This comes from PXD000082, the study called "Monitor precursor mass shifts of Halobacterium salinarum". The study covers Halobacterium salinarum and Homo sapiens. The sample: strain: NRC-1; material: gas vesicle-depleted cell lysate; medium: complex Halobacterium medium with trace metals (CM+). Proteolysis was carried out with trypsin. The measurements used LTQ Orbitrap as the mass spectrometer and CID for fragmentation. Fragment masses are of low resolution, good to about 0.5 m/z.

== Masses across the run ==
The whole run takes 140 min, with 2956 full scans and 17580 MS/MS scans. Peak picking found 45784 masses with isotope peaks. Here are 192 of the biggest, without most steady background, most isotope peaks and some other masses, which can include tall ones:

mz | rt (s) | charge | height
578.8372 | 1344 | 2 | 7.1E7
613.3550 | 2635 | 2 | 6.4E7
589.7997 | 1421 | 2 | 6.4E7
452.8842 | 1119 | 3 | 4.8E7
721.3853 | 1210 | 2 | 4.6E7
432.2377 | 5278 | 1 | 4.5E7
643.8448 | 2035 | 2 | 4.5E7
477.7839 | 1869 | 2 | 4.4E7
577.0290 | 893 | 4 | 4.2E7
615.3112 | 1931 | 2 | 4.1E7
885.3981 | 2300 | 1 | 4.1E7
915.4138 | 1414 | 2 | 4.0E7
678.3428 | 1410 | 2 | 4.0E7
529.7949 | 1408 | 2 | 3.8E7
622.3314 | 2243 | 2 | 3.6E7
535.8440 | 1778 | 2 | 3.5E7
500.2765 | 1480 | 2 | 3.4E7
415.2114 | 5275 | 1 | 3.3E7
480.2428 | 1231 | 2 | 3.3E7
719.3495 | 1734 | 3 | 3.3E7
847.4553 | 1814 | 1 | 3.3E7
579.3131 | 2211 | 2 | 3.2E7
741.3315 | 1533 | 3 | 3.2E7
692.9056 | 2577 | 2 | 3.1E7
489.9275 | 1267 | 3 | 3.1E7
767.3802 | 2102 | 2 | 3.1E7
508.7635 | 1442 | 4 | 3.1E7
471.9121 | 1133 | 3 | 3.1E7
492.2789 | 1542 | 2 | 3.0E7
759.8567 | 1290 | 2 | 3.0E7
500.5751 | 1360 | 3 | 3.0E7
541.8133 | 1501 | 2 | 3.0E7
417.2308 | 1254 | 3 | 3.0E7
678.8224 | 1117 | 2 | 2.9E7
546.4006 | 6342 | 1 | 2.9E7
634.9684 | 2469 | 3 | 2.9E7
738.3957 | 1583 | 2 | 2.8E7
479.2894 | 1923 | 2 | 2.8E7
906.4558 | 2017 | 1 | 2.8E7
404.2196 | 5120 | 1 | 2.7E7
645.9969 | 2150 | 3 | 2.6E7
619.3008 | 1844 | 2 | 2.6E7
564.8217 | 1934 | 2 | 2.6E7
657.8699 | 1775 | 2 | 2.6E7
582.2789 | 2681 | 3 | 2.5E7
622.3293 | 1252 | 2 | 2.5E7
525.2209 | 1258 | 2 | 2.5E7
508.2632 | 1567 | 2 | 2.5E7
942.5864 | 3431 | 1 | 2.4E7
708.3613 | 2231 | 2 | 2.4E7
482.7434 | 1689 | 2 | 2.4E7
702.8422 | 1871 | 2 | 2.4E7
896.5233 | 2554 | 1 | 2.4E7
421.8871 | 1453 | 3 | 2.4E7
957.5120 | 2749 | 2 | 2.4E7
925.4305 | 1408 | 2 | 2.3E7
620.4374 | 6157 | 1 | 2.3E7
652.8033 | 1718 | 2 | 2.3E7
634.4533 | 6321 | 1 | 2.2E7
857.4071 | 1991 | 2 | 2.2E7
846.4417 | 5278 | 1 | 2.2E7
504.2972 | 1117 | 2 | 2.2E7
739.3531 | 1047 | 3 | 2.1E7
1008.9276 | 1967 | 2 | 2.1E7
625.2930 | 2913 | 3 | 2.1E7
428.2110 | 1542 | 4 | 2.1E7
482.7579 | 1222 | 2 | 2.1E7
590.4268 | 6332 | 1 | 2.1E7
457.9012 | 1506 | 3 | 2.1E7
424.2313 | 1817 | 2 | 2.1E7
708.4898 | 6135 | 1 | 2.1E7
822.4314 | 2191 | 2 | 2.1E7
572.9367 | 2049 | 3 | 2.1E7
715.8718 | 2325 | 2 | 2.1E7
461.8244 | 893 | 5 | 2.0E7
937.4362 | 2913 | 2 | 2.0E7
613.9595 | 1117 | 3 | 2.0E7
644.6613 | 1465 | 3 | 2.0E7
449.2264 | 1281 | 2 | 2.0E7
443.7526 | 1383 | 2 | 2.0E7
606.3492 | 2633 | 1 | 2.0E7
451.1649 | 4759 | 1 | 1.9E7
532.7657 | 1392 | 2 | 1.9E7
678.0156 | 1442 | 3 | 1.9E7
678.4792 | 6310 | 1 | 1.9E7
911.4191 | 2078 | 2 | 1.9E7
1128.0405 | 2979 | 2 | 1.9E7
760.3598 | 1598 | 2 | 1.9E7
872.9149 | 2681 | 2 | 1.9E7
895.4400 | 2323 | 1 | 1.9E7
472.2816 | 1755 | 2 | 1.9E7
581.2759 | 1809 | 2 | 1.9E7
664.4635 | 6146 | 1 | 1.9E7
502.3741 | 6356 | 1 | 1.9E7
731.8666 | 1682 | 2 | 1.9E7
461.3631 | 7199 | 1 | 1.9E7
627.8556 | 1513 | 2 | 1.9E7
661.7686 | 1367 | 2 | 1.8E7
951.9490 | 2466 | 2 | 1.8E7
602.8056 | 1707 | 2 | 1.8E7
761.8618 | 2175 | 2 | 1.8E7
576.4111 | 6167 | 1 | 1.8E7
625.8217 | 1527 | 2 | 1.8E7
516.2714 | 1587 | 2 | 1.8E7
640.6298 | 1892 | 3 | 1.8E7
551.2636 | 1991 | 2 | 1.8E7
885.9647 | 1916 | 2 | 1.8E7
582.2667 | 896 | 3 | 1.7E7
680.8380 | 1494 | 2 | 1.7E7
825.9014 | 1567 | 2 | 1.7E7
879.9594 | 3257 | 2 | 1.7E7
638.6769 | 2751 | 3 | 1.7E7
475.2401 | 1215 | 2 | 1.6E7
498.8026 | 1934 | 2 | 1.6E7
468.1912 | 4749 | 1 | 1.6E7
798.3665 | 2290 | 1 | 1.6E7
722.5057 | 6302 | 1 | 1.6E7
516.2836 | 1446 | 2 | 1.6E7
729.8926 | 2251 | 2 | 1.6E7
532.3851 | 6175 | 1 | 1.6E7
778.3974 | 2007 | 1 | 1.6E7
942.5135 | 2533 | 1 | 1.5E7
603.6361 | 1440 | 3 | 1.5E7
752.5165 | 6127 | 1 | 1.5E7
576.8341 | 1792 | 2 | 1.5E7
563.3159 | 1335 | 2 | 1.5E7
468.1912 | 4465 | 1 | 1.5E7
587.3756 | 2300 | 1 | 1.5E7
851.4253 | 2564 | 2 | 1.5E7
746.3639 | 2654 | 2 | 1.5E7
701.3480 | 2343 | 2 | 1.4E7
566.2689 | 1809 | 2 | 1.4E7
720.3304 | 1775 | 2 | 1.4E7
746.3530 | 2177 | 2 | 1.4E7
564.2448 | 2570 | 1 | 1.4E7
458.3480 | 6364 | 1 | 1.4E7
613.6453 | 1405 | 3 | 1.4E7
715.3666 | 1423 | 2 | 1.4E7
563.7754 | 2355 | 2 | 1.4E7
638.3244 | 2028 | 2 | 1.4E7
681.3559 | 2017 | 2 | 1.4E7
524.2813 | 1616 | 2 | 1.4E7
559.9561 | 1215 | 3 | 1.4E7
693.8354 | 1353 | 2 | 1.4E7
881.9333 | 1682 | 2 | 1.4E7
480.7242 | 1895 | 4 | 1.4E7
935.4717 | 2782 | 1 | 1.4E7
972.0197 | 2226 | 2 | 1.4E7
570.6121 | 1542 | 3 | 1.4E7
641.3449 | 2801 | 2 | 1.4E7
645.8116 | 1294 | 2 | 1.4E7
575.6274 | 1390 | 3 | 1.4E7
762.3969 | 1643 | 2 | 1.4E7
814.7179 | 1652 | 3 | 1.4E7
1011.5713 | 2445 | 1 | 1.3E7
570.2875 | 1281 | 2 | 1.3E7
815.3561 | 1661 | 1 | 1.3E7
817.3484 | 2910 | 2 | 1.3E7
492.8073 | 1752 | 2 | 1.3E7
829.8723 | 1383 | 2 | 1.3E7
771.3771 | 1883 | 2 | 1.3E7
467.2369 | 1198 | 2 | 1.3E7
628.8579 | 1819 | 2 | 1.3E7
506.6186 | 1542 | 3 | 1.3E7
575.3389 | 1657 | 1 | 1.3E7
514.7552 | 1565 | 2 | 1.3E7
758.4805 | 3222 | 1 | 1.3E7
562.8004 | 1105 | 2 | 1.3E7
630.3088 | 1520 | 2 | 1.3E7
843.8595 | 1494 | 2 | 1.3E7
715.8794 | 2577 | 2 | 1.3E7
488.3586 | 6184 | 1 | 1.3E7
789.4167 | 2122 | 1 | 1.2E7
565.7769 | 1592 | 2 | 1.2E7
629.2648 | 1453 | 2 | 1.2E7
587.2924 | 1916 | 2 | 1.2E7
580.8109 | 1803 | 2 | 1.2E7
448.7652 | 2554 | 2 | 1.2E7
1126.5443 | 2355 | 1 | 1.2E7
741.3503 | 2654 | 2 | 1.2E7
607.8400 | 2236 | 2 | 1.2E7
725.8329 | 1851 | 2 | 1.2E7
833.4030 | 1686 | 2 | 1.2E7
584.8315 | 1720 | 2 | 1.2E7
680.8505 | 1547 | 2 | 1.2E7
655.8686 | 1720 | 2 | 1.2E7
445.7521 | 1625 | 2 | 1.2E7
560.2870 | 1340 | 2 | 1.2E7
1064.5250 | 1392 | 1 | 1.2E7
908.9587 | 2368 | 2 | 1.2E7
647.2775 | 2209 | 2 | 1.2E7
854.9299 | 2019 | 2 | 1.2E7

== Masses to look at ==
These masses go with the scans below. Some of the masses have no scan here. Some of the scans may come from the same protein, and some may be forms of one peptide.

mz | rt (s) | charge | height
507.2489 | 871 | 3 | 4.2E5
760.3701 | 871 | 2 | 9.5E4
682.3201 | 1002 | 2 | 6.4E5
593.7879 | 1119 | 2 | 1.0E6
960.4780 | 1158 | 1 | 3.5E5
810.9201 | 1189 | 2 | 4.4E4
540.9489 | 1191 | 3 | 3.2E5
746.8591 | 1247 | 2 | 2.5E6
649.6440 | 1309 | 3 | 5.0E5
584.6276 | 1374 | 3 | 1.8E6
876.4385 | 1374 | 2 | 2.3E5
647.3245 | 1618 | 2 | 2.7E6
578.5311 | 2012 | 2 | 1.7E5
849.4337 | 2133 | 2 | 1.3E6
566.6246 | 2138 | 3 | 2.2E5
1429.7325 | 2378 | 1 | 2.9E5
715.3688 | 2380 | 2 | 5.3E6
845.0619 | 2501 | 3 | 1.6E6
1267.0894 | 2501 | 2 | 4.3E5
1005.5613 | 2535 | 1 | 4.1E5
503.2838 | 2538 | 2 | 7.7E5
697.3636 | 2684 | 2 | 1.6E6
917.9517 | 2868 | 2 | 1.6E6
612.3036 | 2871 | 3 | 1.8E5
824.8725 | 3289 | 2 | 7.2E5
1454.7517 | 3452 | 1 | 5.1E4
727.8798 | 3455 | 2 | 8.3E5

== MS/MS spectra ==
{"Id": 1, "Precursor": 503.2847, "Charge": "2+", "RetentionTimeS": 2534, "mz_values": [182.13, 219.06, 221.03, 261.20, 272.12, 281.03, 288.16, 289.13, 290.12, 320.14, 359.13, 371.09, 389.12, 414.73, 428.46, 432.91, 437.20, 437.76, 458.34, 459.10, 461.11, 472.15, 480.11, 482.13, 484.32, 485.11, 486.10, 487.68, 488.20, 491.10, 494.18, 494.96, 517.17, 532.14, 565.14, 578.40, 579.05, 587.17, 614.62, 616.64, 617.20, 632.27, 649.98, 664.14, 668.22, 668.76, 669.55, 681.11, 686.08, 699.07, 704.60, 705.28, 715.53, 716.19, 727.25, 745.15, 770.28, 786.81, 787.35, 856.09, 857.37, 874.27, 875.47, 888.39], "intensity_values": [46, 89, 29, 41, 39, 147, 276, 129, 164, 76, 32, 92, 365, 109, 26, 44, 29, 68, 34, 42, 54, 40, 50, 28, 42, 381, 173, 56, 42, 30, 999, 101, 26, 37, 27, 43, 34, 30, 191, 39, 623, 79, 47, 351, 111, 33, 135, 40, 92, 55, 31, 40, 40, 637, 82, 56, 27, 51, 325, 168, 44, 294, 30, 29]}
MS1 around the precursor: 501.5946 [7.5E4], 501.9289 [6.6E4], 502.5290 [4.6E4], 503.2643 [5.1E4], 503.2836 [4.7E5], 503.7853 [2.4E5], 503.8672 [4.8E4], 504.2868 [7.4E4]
Assigned peaks: 219.06 [y_2 +SL] | 290.12 [y_3 +A] | 389.12 [y_4 +V] | 632.27 [y_6 +NE] | 261.20 [b_2 +IF] | 488.20 [b_4 +IN] | 617.20 [b_5 +E] | 716.19 [b_6 +V] | 787.35 [b_7 +A] | 874.27 [b_8 +S] | 272.12 [y_3-H2O] | 371.09 [y_4-H2O] | 727.25 [y_7-H2O] | 770.28 [b_7-NH3] | 857.37 [b_8-NH3] | 494.18 [prec-H2O++]
Call: IFINEVASL, probability 99%
Source protein: DNA-directed RNA polymerase subunit Rpo1N (rpo1N, P0CX02)

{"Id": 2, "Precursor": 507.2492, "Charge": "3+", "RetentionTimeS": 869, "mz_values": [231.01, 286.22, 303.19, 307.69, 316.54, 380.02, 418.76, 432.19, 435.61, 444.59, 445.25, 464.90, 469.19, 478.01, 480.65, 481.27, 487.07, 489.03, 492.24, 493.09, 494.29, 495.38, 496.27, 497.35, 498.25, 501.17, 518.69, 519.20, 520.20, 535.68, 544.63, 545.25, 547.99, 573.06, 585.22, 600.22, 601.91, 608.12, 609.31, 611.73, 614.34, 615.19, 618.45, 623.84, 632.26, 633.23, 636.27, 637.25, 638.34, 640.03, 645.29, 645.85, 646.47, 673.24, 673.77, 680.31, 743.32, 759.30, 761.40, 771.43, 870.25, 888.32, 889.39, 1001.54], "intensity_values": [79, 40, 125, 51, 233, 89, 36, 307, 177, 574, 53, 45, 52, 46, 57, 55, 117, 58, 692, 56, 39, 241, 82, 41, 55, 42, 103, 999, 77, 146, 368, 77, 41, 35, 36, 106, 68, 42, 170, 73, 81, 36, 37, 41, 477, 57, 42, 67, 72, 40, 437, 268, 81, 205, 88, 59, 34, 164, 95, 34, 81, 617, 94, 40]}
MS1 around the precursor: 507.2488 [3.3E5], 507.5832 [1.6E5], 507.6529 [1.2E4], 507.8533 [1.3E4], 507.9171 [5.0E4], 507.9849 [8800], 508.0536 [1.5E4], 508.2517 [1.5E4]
Assigned peaks: 303.19 [y_2 +QR] | 432.19 [y_3 +E] | 519.20 [y_4 +S] | 632.26 [y_5 +I] | 316.54 [y_5++] | 761.40 [y_6 +E] | 495.38 [y_8++ +DL] | 759.30 [b_7] | 380.02 [b_7++] | 888.32 [b_8 +E] | 444.59 [b_8++] | 1001.54 [b_9 +I] | 544.63 [b_10++ +S] | 609.31 [b_11++ +E] | 614.34 [y_5-H2O] | 743.32 [y_6-H2O] | 435.61 [b_8-H2O++] | 492.24 [b_9-H2O++] | 535.68 [b_10-H2O++] | 600.22 [b_11-H2O++] | 673.24 [b_12++ or y_12-H2O++] | 520.20 [y_4 isotope] | 615.19 [y_5-H2O isotope] | 633.23 [y_5 isotope] | 889.39 [b_8 isotope]
Call: RTESGDLEISEQR, probability 99%
Source protein: Probable oxidoreductase (yajO2, Q9HQU7)

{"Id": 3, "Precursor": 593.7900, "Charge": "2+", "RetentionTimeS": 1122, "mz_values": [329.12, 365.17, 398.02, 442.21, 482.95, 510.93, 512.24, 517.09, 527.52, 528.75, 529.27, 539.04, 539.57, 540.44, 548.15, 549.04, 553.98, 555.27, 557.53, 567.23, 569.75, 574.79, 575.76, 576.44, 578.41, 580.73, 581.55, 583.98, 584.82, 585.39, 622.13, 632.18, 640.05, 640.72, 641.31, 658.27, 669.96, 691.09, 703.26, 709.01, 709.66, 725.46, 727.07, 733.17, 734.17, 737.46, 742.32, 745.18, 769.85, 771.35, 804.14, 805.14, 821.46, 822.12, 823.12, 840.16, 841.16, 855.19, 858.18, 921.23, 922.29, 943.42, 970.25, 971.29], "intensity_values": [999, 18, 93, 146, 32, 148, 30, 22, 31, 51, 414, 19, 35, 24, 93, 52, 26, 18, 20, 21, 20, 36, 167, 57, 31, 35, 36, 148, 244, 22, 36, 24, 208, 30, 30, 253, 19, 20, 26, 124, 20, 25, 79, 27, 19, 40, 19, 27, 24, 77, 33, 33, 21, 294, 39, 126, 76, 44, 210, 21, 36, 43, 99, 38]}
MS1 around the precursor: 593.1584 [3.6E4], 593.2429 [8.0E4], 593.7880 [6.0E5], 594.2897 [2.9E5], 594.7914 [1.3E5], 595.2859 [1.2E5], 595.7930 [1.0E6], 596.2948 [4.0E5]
Assigned peaks: 329.12 [y_3 +PGR] | 442.21 [y_4 +L] | 529.27 [y_5 +S] | 658.27 [y_6 +E] | 771.35 [y_7 +L] | 943.42 [y_9 +GD] | 745.18 [b_7] | 858.18 [b_8 +L] | 398.02 [b_4-H2O] | 584.82 [prec-H2O++]
Call: ENGDLESLPGR, probability 99%
Source protein: DNA-directed RNA polymerase subunit Rpo1N (rpo1N, P0CX02)

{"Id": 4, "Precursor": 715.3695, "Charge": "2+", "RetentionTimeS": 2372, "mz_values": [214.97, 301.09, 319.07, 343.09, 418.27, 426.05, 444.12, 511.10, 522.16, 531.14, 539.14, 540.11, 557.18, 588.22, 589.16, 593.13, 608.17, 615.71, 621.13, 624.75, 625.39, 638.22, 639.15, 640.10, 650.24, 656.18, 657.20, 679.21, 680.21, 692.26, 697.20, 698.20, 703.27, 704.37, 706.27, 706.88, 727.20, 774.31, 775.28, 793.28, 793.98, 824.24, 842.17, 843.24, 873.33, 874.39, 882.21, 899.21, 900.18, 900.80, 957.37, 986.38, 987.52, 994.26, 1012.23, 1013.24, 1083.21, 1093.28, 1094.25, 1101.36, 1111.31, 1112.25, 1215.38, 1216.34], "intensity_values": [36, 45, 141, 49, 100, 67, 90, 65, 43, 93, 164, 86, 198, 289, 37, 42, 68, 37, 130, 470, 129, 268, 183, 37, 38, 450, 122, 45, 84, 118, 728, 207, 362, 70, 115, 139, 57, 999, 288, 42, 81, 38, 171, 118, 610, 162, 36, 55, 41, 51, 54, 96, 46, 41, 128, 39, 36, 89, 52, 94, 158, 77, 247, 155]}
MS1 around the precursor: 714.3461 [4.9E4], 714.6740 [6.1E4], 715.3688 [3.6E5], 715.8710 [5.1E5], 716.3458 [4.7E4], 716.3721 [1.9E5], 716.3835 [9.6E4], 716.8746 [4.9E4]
Assigned peaks: 319.07 [y_2 +HY] | 418.27 [y_3 +V] | 531.14 [y_4 +L] | 588.22 [y_5 +G] | 703.27 [y_6 +D] | 774.31 [y_7 +A] | 873.33 [y_8 +V] | 986.38 [y_9 +L] | 1101.36 [y_10 +D] | 1215.38 [y_11 +N] | 608.17 [y_11++] | 214.97 [b_2 +TL] | 444.12 [b_4 +ND] | 557.18 [b_5 +L] | 656.18 [b_6 +V] | 727.20 [b_7 +A] | 842.17 [b_8 +D] | 899.21 [b_9 +G] | 624.75 [b_12++ +LVH] | 343.09 [y_6-H2O++] | 426.05 [b_4-H2O] | 539.14 [b_5-H2O] | 638.22 [b_6-H2O] | 824.24 [b_8-H2O] | 882.21 [b_9-NH3] | 706.27 [prec-H2O++] | 589.16 [y_5 isotope] | 657.20 [b_6 isotope] | 704.37 [y_6 isotope] | 775.28 [y_7 isotope] | 843.24 [b_8 isotope] | 874.39 [y_8 isotope] | 987.52 [y_9 isotope] | 1216.34 [y_11 isotope]
Call: TLNDLVADGLVHY, probability 99%
Source protein: Probable oxidoreductase (yajO2, Q9HQU7)

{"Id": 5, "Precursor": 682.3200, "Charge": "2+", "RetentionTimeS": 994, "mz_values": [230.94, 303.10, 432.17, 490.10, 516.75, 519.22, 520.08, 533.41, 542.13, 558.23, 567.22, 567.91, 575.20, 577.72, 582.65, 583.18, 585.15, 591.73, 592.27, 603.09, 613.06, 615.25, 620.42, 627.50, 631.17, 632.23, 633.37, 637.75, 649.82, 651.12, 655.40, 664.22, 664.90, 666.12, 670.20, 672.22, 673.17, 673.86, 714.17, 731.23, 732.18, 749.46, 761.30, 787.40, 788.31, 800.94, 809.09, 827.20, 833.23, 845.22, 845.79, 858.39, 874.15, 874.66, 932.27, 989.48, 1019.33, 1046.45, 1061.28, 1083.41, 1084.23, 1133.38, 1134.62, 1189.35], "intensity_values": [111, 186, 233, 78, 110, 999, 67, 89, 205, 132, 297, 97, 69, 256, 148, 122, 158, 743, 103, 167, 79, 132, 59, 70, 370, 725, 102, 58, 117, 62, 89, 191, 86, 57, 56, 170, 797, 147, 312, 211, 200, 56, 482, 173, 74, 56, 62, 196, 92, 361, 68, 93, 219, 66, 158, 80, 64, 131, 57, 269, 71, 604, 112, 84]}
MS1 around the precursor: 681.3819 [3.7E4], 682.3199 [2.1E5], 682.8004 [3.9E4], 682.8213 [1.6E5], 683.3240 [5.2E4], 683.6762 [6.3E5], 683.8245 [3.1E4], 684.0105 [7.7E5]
Against scan 2, this peptide measures about 156.10 Da lighter. Recurring here: that scan's y_2, y_3, y_4, y_5 and y_6. Shifted by that mass: that scan's b_7 to 603.09 (b_6 here), b_9 to 845.22 (b_8 here).
Assigned peaks: 303.10 [y_2 +QR] | 432.17 [y_3 +E] | 519.22 [y_4 +S] | 632.23 [y_5 +I] | 761.30 [y_6 +E] | 989.48 [y_8 +DL] | 1046.45 [y_9 +G] | 1133.38 [y_10 +S] | 567.22 [y_10++] | 230.94 [b_2 +TE] | 490.10 [b_5 +SGD] | 603.09 [b_6 +L] | 845.22 [b_8 +EI] | 932.27 [b_9 +S] | 1061.28 [b_10 +E] | 1189.35 [b_11 +Q] | 615.25 [y_5-NH3] | 585.15 [b_6-H2O] | 714.17 [b_7-H2O] | 827.20 [b_8-H2O] | 575.20 [a_6] | 673.17 [prec-H2O++] | 520.08 [y_4 isotope] | 633.37 [y_5 isotope]
Call: TESGDLEISEQR, probability 99%
Source protein: Probable oxidoreductase (yajO2, Q9HQU7)

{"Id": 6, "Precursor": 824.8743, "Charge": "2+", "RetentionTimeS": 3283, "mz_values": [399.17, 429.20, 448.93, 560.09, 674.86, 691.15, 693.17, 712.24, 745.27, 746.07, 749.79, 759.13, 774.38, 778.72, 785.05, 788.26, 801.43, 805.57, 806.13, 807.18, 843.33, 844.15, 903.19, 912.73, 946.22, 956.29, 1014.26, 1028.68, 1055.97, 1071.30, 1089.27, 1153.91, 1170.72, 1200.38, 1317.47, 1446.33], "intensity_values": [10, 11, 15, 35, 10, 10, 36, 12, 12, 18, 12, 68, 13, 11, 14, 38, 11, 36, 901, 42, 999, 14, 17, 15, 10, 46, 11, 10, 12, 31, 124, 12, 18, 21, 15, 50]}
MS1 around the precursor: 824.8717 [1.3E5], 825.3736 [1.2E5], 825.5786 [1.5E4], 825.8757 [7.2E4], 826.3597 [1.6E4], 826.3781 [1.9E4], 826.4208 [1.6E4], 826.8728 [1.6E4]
Assigned peaks: 843.33 [y_8] | 956.29 [y_9 +I] | 1200.38 [y_11 +ED] | 693.17 [b_5] | 806.13 [b_6 +I] | 903.19 [b_7 +P] | 1089.27 [b_9 +GE] | 1446.33 [b_12 +DLE] | 788.26 [b_6-H2O] | 807.18 [b_6 isotope] | 844.15 [y_8 isotope]
Call: DWFEDIPGEDLEAL, probability 99%
Source protein: DNA-directed RNA polymerase subunit Rpo1N (rpo1N, P0CX02)

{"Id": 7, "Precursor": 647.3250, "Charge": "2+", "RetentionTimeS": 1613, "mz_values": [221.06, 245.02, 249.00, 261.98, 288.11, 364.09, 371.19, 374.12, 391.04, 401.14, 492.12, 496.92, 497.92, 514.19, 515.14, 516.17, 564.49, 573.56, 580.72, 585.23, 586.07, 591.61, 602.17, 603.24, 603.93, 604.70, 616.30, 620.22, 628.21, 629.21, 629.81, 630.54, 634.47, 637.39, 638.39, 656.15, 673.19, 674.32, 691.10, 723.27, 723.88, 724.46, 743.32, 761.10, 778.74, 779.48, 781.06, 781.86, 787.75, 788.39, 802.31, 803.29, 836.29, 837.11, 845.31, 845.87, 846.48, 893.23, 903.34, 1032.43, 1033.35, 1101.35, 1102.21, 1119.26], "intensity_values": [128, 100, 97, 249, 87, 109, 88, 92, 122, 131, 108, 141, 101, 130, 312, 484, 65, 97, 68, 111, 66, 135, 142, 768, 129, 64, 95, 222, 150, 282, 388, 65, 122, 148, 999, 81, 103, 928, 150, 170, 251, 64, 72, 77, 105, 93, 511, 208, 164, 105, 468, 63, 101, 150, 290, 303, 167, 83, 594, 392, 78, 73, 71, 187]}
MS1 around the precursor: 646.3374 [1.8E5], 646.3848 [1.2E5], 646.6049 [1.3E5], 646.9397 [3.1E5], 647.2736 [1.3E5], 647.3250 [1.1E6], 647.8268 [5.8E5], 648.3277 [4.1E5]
Assigned peaks: 288.11 [y_2 +LR] | 401.14 [y_3 +L] | 516.17 [y_4 +D] | 603.24 [y_5 +S] | 674.32 [y_6 +A] | 802.31 [y_7 +Q] | 903.34 [y_8 +T] | 1032.43 [y_9 +E] | 261.98 [b_2 +FN] | 391.04 [b_3 +E] | 492.12 [b_4 +T] | 620.22 [b_5 +Q] | 691.10 [b_6 +A] | 893.23 [b_8 +SD] | 585.23 [y_5-H2O] | 245.02 [b_2-NH3] | 602.17 [b_5-H2O] | 673.19 [b_6-H2O] | 761.10 [b_7-NH3] | 1101.35 [b_10-H2O] | 638.39 [prec-H2O++] | 803.29 [y_7 isotope] | 1033.35 [y_9 isotope]
Call: FNETQASDLLR, probability 99%
Source protein: DNA-directed RNA polymerase subunit Rpo1N (rpo1N, P0CX02)

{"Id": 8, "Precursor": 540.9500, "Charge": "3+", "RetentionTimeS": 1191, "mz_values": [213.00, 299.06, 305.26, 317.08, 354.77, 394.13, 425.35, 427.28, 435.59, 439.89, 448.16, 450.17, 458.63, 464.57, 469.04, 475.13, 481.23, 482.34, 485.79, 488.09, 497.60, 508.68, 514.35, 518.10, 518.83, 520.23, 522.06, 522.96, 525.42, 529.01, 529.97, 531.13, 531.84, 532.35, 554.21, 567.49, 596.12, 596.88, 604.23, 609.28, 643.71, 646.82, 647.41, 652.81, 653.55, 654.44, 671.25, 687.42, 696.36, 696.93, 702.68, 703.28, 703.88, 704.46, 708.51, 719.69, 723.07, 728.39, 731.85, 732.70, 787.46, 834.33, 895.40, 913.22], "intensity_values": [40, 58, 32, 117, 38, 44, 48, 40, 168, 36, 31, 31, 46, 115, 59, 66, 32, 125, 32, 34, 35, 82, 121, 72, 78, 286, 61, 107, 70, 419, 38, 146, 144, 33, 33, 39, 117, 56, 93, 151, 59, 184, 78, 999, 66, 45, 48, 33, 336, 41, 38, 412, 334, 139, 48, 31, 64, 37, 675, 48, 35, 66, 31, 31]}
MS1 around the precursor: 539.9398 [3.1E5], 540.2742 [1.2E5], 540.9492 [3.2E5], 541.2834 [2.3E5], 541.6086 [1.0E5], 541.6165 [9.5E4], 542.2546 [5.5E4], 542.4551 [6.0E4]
Assigned peaks: 609.28 [y_5] | 708.51 [y_6 +V] | 525.42 [y_9++ +VIE] | 604.23 [y_11++ +GT] | 652.81 [y_12++ +P] | 435.59 [y_12+++] | 696.36 [y_13++ +S] | 464.57 [y_13+++] | 731.85 [y_14++ +A] | 317.08 [b_4] | 671.25 [b_8] | 554.21 [b_7-H2O]
Call: GTASPGTVIEVPHAER, probability 99%
Source protein: DUF181 family protein (VNG_1410H, A0A510N6U3)

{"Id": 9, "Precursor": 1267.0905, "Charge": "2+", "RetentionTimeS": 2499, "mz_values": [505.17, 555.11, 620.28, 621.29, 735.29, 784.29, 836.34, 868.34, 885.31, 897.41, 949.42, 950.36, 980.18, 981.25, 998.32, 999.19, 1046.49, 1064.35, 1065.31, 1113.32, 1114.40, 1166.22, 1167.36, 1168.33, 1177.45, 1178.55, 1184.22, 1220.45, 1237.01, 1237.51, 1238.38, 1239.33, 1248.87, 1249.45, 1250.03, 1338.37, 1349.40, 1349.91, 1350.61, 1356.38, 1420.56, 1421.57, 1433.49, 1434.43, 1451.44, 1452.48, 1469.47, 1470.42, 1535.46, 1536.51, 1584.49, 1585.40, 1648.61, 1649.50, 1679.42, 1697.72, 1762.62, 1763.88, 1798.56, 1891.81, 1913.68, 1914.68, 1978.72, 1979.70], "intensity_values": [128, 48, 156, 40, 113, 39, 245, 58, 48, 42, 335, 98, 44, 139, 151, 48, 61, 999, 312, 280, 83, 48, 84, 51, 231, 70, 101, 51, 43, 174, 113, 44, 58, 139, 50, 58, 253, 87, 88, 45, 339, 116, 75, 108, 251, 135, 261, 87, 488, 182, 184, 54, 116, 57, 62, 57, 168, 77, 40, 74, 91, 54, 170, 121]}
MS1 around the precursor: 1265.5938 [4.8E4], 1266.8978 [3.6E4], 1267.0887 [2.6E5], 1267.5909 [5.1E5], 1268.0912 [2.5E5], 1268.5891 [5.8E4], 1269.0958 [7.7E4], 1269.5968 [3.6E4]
Assigned peaks: 505.17 [y_4] | 620.28 [y_5 +D] | 735.29 [y_6 +D] | 836.34 [y_7 +T] | 949.42 [y_8 +L] | 1064.35 [y_9 +D] | 1177.45 [y_10 +I] | 1349.40 [y_12 +AT] | 1420.56 [y_13 +A] | 1535.46 [y_14 +D] | 1648.61 [y_15 +I] | 1762.62 [y_16 +N] | 1891.81 [y_17 +E] | 1978.72 [y_18 +S] | 555.11 [b_5] | 885.31 [b_8 +SEN] | 998.32 [b_9 +I] | 1113.32 [b_10 +D] | 1184.22 [b_11 +A] | 1356.38 [b_13 +AT] | 1469.47 [b_14 +I] | 1584.49 [b_15 +D] | 1697.72 [b_16 +L] | 1798.56 [b_17 +T] | 1913.68 [b_18 +D] | 868.34 [b_8-NH3] | 980.18 [b_9-H2O] | 981.25 [b_9-NH3] | 1166.22 [b_11-H2O] | 1167.36 [b_11-NH3] | 1237.51 [b_12-H2O] | 1338.37 [b_13-H2O] | 1451.44 [b_14-H2O] | 621.29 [y_5 isotope] | 950.36 [y_8 isotope] | 999.19 [b_9 isotope] | 1065.31 [y_9 isotope] | 1114.40 [b_10 isotope] | 1168.33 [b_11-NH3 isotope] | 1178.55 [y_10 isotope] | 1421.57 [y_13 isotope] | 1470.42 [b_14 isotope] | 1536.51 [y_14 isotope] | 1585.40 [b_15 isotope] | 1649.50 [y_15 isotope] | 1914.68 [b_18 isotope] | 1979.70 [y_18 isotope]
Call: TPDQLSENIDAATIDLTDDQMAR, probability 99%
Source protein: Probable oxidoreductase (yajO2, Q9HQU7)

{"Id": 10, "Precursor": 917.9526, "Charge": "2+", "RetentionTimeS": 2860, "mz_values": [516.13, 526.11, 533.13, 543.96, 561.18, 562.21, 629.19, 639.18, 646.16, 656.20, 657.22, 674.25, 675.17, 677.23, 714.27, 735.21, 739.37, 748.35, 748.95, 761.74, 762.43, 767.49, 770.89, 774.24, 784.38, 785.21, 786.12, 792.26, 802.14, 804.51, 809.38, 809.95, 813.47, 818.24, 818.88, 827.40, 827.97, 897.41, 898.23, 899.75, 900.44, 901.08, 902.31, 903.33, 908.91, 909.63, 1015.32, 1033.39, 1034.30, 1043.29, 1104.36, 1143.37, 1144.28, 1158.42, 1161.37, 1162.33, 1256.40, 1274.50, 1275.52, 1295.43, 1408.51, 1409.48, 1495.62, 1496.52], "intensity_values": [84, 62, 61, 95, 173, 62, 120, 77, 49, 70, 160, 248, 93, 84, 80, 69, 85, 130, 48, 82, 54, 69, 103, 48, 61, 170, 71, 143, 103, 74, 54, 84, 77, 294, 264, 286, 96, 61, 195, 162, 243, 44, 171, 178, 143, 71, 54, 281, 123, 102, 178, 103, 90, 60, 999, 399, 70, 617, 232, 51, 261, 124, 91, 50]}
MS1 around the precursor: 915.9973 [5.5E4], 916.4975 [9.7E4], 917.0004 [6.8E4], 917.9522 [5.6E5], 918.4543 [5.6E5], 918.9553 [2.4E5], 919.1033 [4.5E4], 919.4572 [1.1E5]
Assigned peaks: 677.23 [y_6] | 792.26 [y_7 +D] | 1033.39 [y_9 +IQ] | 1104.36 [y_10 +A] | 1161.37 [y_11 +G] | 1274.50 [y_12 +I] | 561.18 [b_5] | 674.25 [b_6 +I] | 1043.29 [b_10] | 1158.42 [b_11 +D] | 1295.43 [b_12 +H] | 1408.51 [b_13 +I] | 1495.62 [b_14 +S] | 748.35 [b_14++] | 827.40 [b_16++ +GT] | 902.31 [y_8-H2O] | 1015.32 [y_9-H2O] | 656.20 [b_6-H2O] | 657.22 [b_6-NH3] | 714.27 [b_7-NH3] | 784.38 [b_8-H2O] | 785.21 [b_8-NH3] | 897.41 [b_9-H2O] | 533.13 [a_5] | 646.16 [a_6] | 908.91 [prec-H2O++] | 562.21 [b_5 isotope] | 675.17 [b_6 isotope] | 786.12 [b_8-NH3 isotope] | 1034.30 [y_9 isotope] | 1162.33 [y_11 isotope] | 1275.52 [y_12 isotope] | 1409.48 [b_13 isotope] | 1496.52 [b_14 isotope]
Call: FGENIIGAIQDHISGTY, probability 99%
Source protein: DNA-directed RNA polymerase subunit Rpo1N (rpo1N, P0CX02)

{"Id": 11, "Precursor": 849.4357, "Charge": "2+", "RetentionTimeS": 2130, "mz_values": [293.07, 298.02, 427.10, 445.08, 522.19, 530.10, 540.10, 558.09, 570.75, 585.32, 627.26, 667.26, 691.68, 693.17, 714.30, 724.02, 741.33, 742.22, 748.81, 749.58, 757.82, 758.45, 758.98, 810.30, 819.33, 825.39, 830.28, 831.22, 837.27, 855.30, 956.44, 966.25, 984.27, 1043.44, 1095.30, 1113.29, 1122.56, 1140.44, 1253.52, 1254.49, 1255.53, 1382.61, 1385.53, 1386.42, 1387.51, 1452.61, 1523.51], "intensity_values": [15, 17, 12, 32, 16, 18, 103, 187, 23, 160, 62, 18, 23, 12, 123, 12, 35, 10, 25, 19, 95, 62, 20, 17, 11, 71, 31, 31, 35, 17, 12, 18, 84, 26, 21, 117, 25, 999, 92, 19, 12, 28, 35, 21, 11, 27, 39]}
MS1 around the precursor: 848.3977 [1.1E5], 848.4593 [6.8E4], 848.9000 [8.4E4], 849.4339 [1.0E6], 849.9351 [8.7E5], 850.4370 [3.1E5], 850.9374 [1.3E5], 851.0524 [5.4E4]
Assigned peaks: 585.32 [y_5] | 714.30 [y_6 +E] | 1043.44 [y_9 +SLE] | 1140.44 [y_10 +P] | 570.75 [y_10++] | 1253.52 [y_11 +L] | 1382.61 [y_12 +E] | 691.68 [y_12++] | 741.33 [y_13++ +V] | 445.08 [b_4] | 558.09 [b_5 +L] | 855.30 [b_8 +PSL] | 984.27 [b_9 +E] | 1113.29 [b_10 +E] | 1452.61 [b_13 +PEL] | 1523.51 [b_14 +A] | 825.39 [y_7-H2O] | 1122.56 [y_10-H2O] | 298.02 [b_3-H2O] | 427.10 [b_4-H2O] | 540.10 [b_5-H2O] | 837.27 [b_8-H2O] | 1095.30 [b_10-H2O] | 1254.49 [y_11 isotope]
Call: DTVELPSLEEPELAR, probability 99%
Source protein: Probable glycine dehydrogenase (decarboxylating) subunit 2 (gcvPB, Q9HPK0)

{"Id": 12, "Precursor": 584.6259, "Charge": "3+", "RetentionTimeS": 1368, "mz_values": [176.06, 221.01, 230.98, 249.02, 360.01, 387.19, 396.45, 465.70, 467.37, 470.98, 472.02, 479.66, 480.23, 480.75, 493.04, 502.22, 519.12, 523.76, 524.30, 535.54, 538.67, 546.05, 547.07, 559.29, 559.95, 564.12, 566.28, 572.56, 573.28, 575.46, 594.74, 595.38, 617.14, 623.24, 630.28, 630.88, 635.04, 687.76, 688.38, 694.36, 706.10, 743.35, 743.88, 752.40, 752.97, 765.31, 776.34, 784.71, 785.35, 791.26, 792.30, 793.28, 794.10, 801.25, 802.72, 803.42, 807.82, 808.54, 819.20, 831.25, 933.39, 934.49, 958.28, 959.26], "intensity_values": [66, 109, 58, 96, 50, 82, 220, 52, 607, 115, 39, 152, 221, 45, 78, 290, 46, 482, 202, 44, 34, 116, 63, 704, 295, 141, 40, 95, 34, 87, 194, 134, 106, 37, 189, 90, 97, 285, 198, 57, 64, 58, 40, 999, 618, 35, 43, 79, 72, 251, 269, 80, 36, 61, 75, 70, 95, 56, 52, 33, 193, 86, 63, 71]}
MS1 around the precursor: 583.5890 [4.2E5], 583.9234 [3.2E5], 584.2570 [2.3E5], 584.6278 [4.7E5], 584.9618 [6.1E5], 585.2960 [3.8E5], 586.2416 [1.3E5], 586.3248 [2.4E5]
Assigned peaks: 387.19 [y_3 +PDR] | 524.30 [y_4 +H] | 623.24 [y_5 +V] | 694.36 [y_6 +A] | 765.31 [y_7 +A] | 933.39 [y_9 +PA] | 467.37 [y_9++] | 523.76 [y_10++ +L] | 559.29 [y_11++ +A] | 594.74 [y_12++ +A] | 630.28 [y_13++ +A] | 687.76 [y_14++ +D] | 752.40 [y_15++ +E] | 502.22 [y_15+++] | 802.72 [y_16++ +T] | 249.02 [b_2 +FT] | 493.04 [b_4 +ED] | 564.12 [b_5 +A] | 635.04 [b_6 +A] | 706.10 [b_7 +A] | 819.20 [b_8 +L] | 230.98 [b_2-H2O] | 360.01 [b_3-H2O] | 546.05 [b_5-H2O] | 617.14 [b_6-H2O] | 801.25 [b_8-H2O] | 221.01 [a_2] | 934.49 [y_9 isotope]
Call: FTEDAAALPAAAVHPDR, probability 99%
Source protein: Probable glycine dehydrogenase (decarboxylating) subunit 2 (gcvPB, Q9HPK0)

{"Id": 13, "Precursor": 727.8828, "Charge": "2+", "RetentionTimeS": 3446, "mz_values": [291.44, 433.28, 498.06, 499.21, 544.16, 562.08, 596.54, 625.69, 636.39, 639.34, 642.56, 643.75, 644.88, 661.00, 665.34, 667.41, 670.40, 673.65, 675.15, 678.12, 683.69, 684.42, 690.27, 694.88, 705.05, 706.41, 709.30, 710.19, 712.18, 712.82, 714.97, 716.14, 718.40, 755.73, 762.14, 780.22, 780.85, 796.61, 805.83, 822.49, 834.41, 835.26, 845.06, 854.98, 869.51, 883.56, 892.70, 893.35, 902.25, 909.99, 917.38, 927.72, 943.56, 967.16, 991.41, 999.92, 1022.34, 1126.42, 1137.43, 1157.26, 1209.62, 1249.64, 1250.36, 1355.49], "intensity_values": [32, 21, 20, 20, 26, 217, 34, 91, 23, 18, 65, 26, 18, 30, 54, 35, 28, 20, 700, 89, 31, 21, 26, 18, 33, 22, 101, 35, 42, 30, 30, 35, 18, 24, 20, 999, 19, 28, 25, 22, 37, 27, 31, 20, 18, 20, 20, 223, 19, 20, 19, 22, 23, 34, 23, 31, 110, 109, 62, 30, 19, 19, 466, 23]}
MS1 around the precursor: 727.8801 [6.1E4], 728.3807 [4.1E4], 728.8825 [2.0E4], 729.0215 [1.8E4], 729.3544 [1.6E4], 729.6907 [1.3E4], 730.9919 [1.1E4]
Assigned peaks: 562.08 [y_4] | 675.15 [y_5 +I] | 1126.42 [y_9] | 780.22 [b_8] | 893.35 [b_9 +I] | 1022.34 [b_10 +E] | 1137.43 [b_11 +D] | 1250.36 [b_12 +L] | 544.16 [y_4-H2O]
Call: EAGAPQLIIEDLW, probability 98%
Source protein: DNA-directed RNA polymerase subunit Rpo1N (rpo1N, P0CX02)

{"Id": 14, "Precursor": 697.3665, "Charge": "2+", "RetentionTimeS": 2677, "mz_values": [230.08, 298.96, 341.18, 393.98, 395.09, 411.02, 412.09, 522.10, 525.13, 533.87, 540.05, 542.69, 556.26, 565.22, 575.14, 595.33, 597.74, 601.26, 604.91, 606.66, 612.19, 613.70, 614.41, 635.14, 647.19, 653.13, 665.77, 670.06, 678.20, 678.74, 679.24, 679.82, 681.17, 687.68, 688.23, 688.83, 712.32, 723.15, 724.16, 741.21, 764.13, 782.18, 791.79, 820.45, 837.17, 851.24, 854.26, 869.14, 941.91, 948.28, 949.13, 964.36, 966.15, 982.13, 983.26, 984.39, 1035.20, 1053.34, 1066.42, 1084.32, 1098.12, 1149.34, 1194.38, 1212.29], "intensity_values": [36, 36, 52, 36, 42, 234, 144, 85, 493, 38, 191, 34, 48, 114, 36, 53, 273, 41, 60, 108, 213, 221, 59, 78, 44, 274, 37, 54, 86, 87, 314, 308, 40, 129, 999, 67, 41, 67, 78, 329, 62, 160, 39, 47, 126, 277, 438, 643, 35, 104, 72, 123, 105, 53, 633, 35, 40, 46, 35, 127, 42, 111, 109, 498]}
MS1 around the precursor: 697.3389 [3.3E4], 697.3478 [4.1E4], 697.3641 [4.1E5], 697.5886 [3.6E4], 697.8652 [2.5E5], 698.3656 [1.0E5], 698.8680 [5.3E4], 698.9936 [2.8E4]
Assigned peaks: 411.02 [y_3 +TQY] | 540.05 [y_4 +E] | 653.13 [y_5 +L] | 782.18 [y_6 +E] | 869.14 [y_7 +S] | 1053.34 [y_9 +AL] | 341.18 [b_3 +LIN] | 412.09 [b_4 +A] | 525.13 [b_5 +L] | 612.19 [b_6 +S] | 741.21 [b_7 +E] | 854.26 [b_8 +L] | 983.26 [b_9 +E] | 1084.32 [b_10 +T] | 522.10 [y_4-H2O] | 635.14 [y_5-H2O] | 764.13 [y_6-H2O] | 851.24 [y_7-H2O] | 964.36 [y_8-H2O] | 1149.34 [y_10-H2O] | 395.09 [b_4-NH3] | 723.15 [b_7-H2O] | 724.16 [b_7-NH3] | 1066.42 [b_10-H2O] | 1194.38 [b_11-H2O] | 688.23 [prec-H2O++] | 984.39 [b_9 isotope]
Call: LINALSELETQY, probability 99%
Source protein: DNA-directed RNA polymerase subunit Rpo1N (rpo1N, P0CX02)

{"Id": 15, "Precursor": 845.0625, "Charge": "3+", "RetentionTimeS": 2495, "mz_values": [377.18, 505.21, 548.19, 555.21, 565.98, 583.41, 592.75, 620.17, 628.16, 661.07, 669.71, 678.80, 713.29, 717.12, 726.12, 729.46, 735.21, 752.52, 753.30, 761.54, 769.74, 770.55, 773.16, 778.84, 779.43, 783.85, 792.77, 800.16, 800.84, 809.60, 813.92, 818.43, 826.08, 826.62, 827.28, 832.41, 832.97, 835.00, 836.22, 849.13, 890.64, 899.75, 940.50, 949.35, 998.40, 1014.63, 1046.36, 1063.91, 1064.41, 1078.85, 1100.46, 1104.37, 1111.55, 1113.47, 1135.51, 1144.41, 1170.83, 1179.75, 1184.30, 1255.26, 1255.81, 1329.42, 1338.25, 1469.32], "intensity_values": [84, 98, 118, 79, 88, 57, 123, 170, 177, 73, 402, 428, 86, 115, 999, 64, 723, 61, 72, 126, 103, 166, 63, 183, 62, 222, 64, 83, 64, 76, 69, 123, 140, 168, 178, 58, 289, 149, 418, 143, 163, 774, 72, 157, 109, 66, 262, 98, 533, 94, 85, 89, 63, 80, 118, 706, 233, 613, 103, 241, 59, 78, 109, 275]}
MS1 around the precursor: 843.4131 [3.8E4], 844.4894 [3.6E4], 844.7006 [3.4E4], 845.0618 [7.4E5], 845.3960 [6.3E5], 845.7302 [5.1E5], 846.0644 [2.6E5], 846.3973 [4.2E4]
Same neutral mass as scan 9, in a different charge state and at about the same time. Recurring here: scan 9's b_10, b_11, y_4, y_5, y_6, y_7, y_8 and y_9.
Assigned peaks: 377.18 [y_3 +MAR] | 505.21 [y_4 +Q] | 620.17 [y_5 +D] | 735.21 [y_6 +D] | 836.22 [y_7 +T] | 949.35 [y_8 +L] | 1064.41 [y_9 +D] | 555.21 [b_5] | 998.40 [b_9] | 1113.47 [b_10 +D] | 1184.30 [b_11 +A] | 592.75 [b_11++] | 628.16 [b_12++ +A] | 678.80 [b_13++ +T] | 792.77 [b_15++ +ID] | 899.75 [b_17++ +LT] | 1078.85 [b_20++ +DDQ] | 1144.41 [b_21++ +M] | 1179.75 [b_22++ +A] | 717.12 [y_6-H2O] | 753.30 [b_7-H2O] | 669.71 [b_13-H2O++] | 726.12 [b_14-H2O++] | 783.85 [b_15-H2O++] | 1135.51 [b_21-H2O++] | 1046.36 [y_19++ or y_9-H2O]
Call: TPDQLSENIDAATIDLTDDQMAR, probability 99%
Source protein: Probable oxidoreductase (yajO2, Q9HQU7)

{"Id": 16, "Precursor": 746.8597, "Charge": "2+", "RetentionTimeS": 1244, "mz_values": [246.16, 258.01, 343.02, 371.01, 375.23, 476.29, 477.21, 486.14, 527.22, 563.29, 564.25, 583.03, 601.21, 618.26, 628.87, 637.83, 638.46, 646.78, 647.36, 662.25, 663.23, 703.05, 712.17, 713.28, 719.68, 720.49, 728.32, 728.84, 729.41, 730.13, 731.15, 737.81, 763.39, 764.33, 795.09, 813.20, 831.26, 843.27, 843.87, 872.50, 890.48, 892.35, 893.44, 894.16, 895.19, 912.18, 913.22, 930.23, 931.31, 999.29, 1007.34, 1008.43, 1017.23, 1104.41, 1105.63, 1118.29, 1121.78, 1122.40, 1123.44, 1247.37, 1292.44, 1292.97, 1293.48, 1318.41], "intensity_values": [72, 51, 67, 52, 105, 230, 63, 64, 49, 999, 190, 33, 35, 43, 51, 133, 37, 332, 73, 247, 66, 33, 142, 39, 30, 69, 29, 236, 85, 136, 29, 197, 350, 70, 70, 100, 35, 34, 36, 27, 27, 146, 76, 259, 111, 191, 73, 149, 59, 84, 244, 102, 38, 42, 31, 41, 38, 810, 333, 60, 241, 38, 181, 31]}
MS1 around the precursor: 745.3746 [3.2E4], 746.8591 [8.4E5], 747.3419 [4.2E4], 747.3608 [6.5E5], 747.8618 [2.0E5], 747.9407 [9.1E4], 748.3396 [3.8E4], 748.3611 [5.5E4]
Assigned peaks: 246.16 [y_2 +AR] | 375.23 [y_3 +E] | 476.29 [y_4 +T] | 563.29 [y_5 +S] | 662.25 [y_6 +V] | 763.39 [y_7 +T] | 892.35 [y_8 +E] | 1007.34 [y_9 +D] | 1122.40 [y_10 +D] | 618.26 [y_11++ +I] | 1292.44 [y_12 +G] | 646.78 [y_12++] | 258.01 [b_3 +SIG] | 371.01 [b_4 +I] | 486.14 [b_5 +D] | 601.21 [b_6 +D] | 730.13 [b_7 +E] | 831.26 [b_8 +T] | 930.23 [b_9 +V] | 1017.23 [b_10 +S] | 1118.29 [b_11 +T] | 1247.37 [b_12 +E] | 1318.41 [b_13 +A] | 1104.41 [y_10-H2O] | 637.83 [y_12-H2O++] | 712.17 [b_7-H2O] | 813.20 [b_8-H2O] | 912.18 [b_9-H2O] | 999.29 [b_10-H2O] | 343.02 [a_4] | 737.81 [prec-H2O++] | 477.21 [y_4 isotope] | 564.25 [y_5 isotope] | 663.23 [y_6 isotope] | 713.28 [b_7-H2O isotope] | 731.15 [b_7 isotope] | 764.33 [y_7 isotope] | 893.44 [y_8 isotope] | 913.22 [b_9-H2O isotope] | 931.31 [b_9 isotope] | 1008.43 [y_9 isotope] | 1123.44 [y_10 isotope]
Call: SIGIDDETVSTEAR, probability 99%
Source protein: DNA-directed RNA polymerase subunit Rpo1N (rpo1N, P0CX02)

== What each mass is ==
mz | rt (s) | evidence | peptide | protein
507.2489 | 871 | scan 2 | RTESGDLEISEQR | yajO2
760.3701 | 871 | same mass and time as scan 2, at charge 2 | RTESGDLEISEQR | yajO2
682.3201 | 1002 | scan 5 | TESGDLEISEQR | yajO2
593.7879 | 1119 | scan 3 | ENGDLESLPGR | rpo1N
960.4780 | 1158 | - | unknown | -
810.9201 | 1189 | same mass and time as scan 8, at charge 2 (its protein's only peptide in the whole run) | GTASPGTVIEVPHAER | DUF181 family protein (A0A510N6U3) (rests on one peptide)
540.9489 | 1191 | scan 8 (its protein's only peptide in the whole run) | GTASPGTVIEVPHAER | DUF181 family protein (A0A510N6U3) (rests on one peptide)
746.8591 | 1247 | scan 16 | SIGIDDETVSTEAR | rpo1N
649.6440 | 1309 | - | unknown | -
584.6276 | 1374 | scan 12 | FTEDAAALPAAAVHPDR | gcvPB
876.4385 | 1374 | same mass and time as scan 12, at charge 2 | FTEDAAALPAAAVHPDR | gcvPB
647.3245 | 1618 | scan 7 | FNETQASDLLR | rpo1N
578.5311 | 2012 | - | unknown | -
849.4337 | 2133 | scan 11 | DTVELPSLEEPELAR | gcvPB
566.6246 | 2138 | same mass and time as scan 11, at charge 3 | DTVELPSLEEPELAR | gcvPB
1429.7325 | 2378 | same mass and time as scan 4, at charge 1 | TLNDLVADGLVHY | yajO2
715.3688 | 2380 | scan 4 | TLNDLVADGLVHY | yajO2
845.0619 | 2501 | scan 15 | TPDQLSENIDAATIDLTDDQMAR | yajO2
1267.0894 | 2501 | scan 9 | TPDQLSENIDAATIDLTDDQMAR | yajO2
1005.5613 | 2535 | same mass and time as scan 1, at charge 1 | IFINEVASL | rpo1N
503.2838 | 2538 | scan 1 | IFINEVASL | rpo1N
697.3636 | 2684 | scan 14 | LINALSELETQY | rpo1N
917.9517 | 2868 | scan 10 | FGENIIGAIQDHISGTY | rpo1N
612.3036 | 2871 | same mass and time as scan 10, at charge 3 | FGENIIGAIQDHISGTY | rpo1N
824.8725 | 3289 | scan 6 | DWFEDIPGEDLEAL | rpo1N
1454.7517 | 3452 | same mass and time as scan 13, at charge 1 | EAGAPQLIIEDLW | rpo1N
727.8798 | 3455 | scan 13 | EAGAPQLIIEDLW | rpo1N

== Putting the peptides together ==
- Scans 1, 3, 6, 7, 10, 13, 14 and 16: 8 peptides of DNA-directed RNA polymerase subunit Rpo1N (rpo1N, P0CX02). These scans cover residues 254-267, 326-338, 562-578, 587-597, 683-691, 702-715, 737-747 and 880-891 of its 971 residues.
- Scans 2, 4, 5, 9 and 15: 4 peptides of Probable oxidoreductase (yajO2, Q9HQU7). These scans cover residues 34-46, 150-162 and 302-324 of its 336 residues.
- Scans 11 and 12: 2 peptides of Probable glycine dehydrogenase (decarboxylating) subunit 2 (gcvPB, Q9HPK0). These scans cover residues 42-56 and 86-102 of its 473 residues.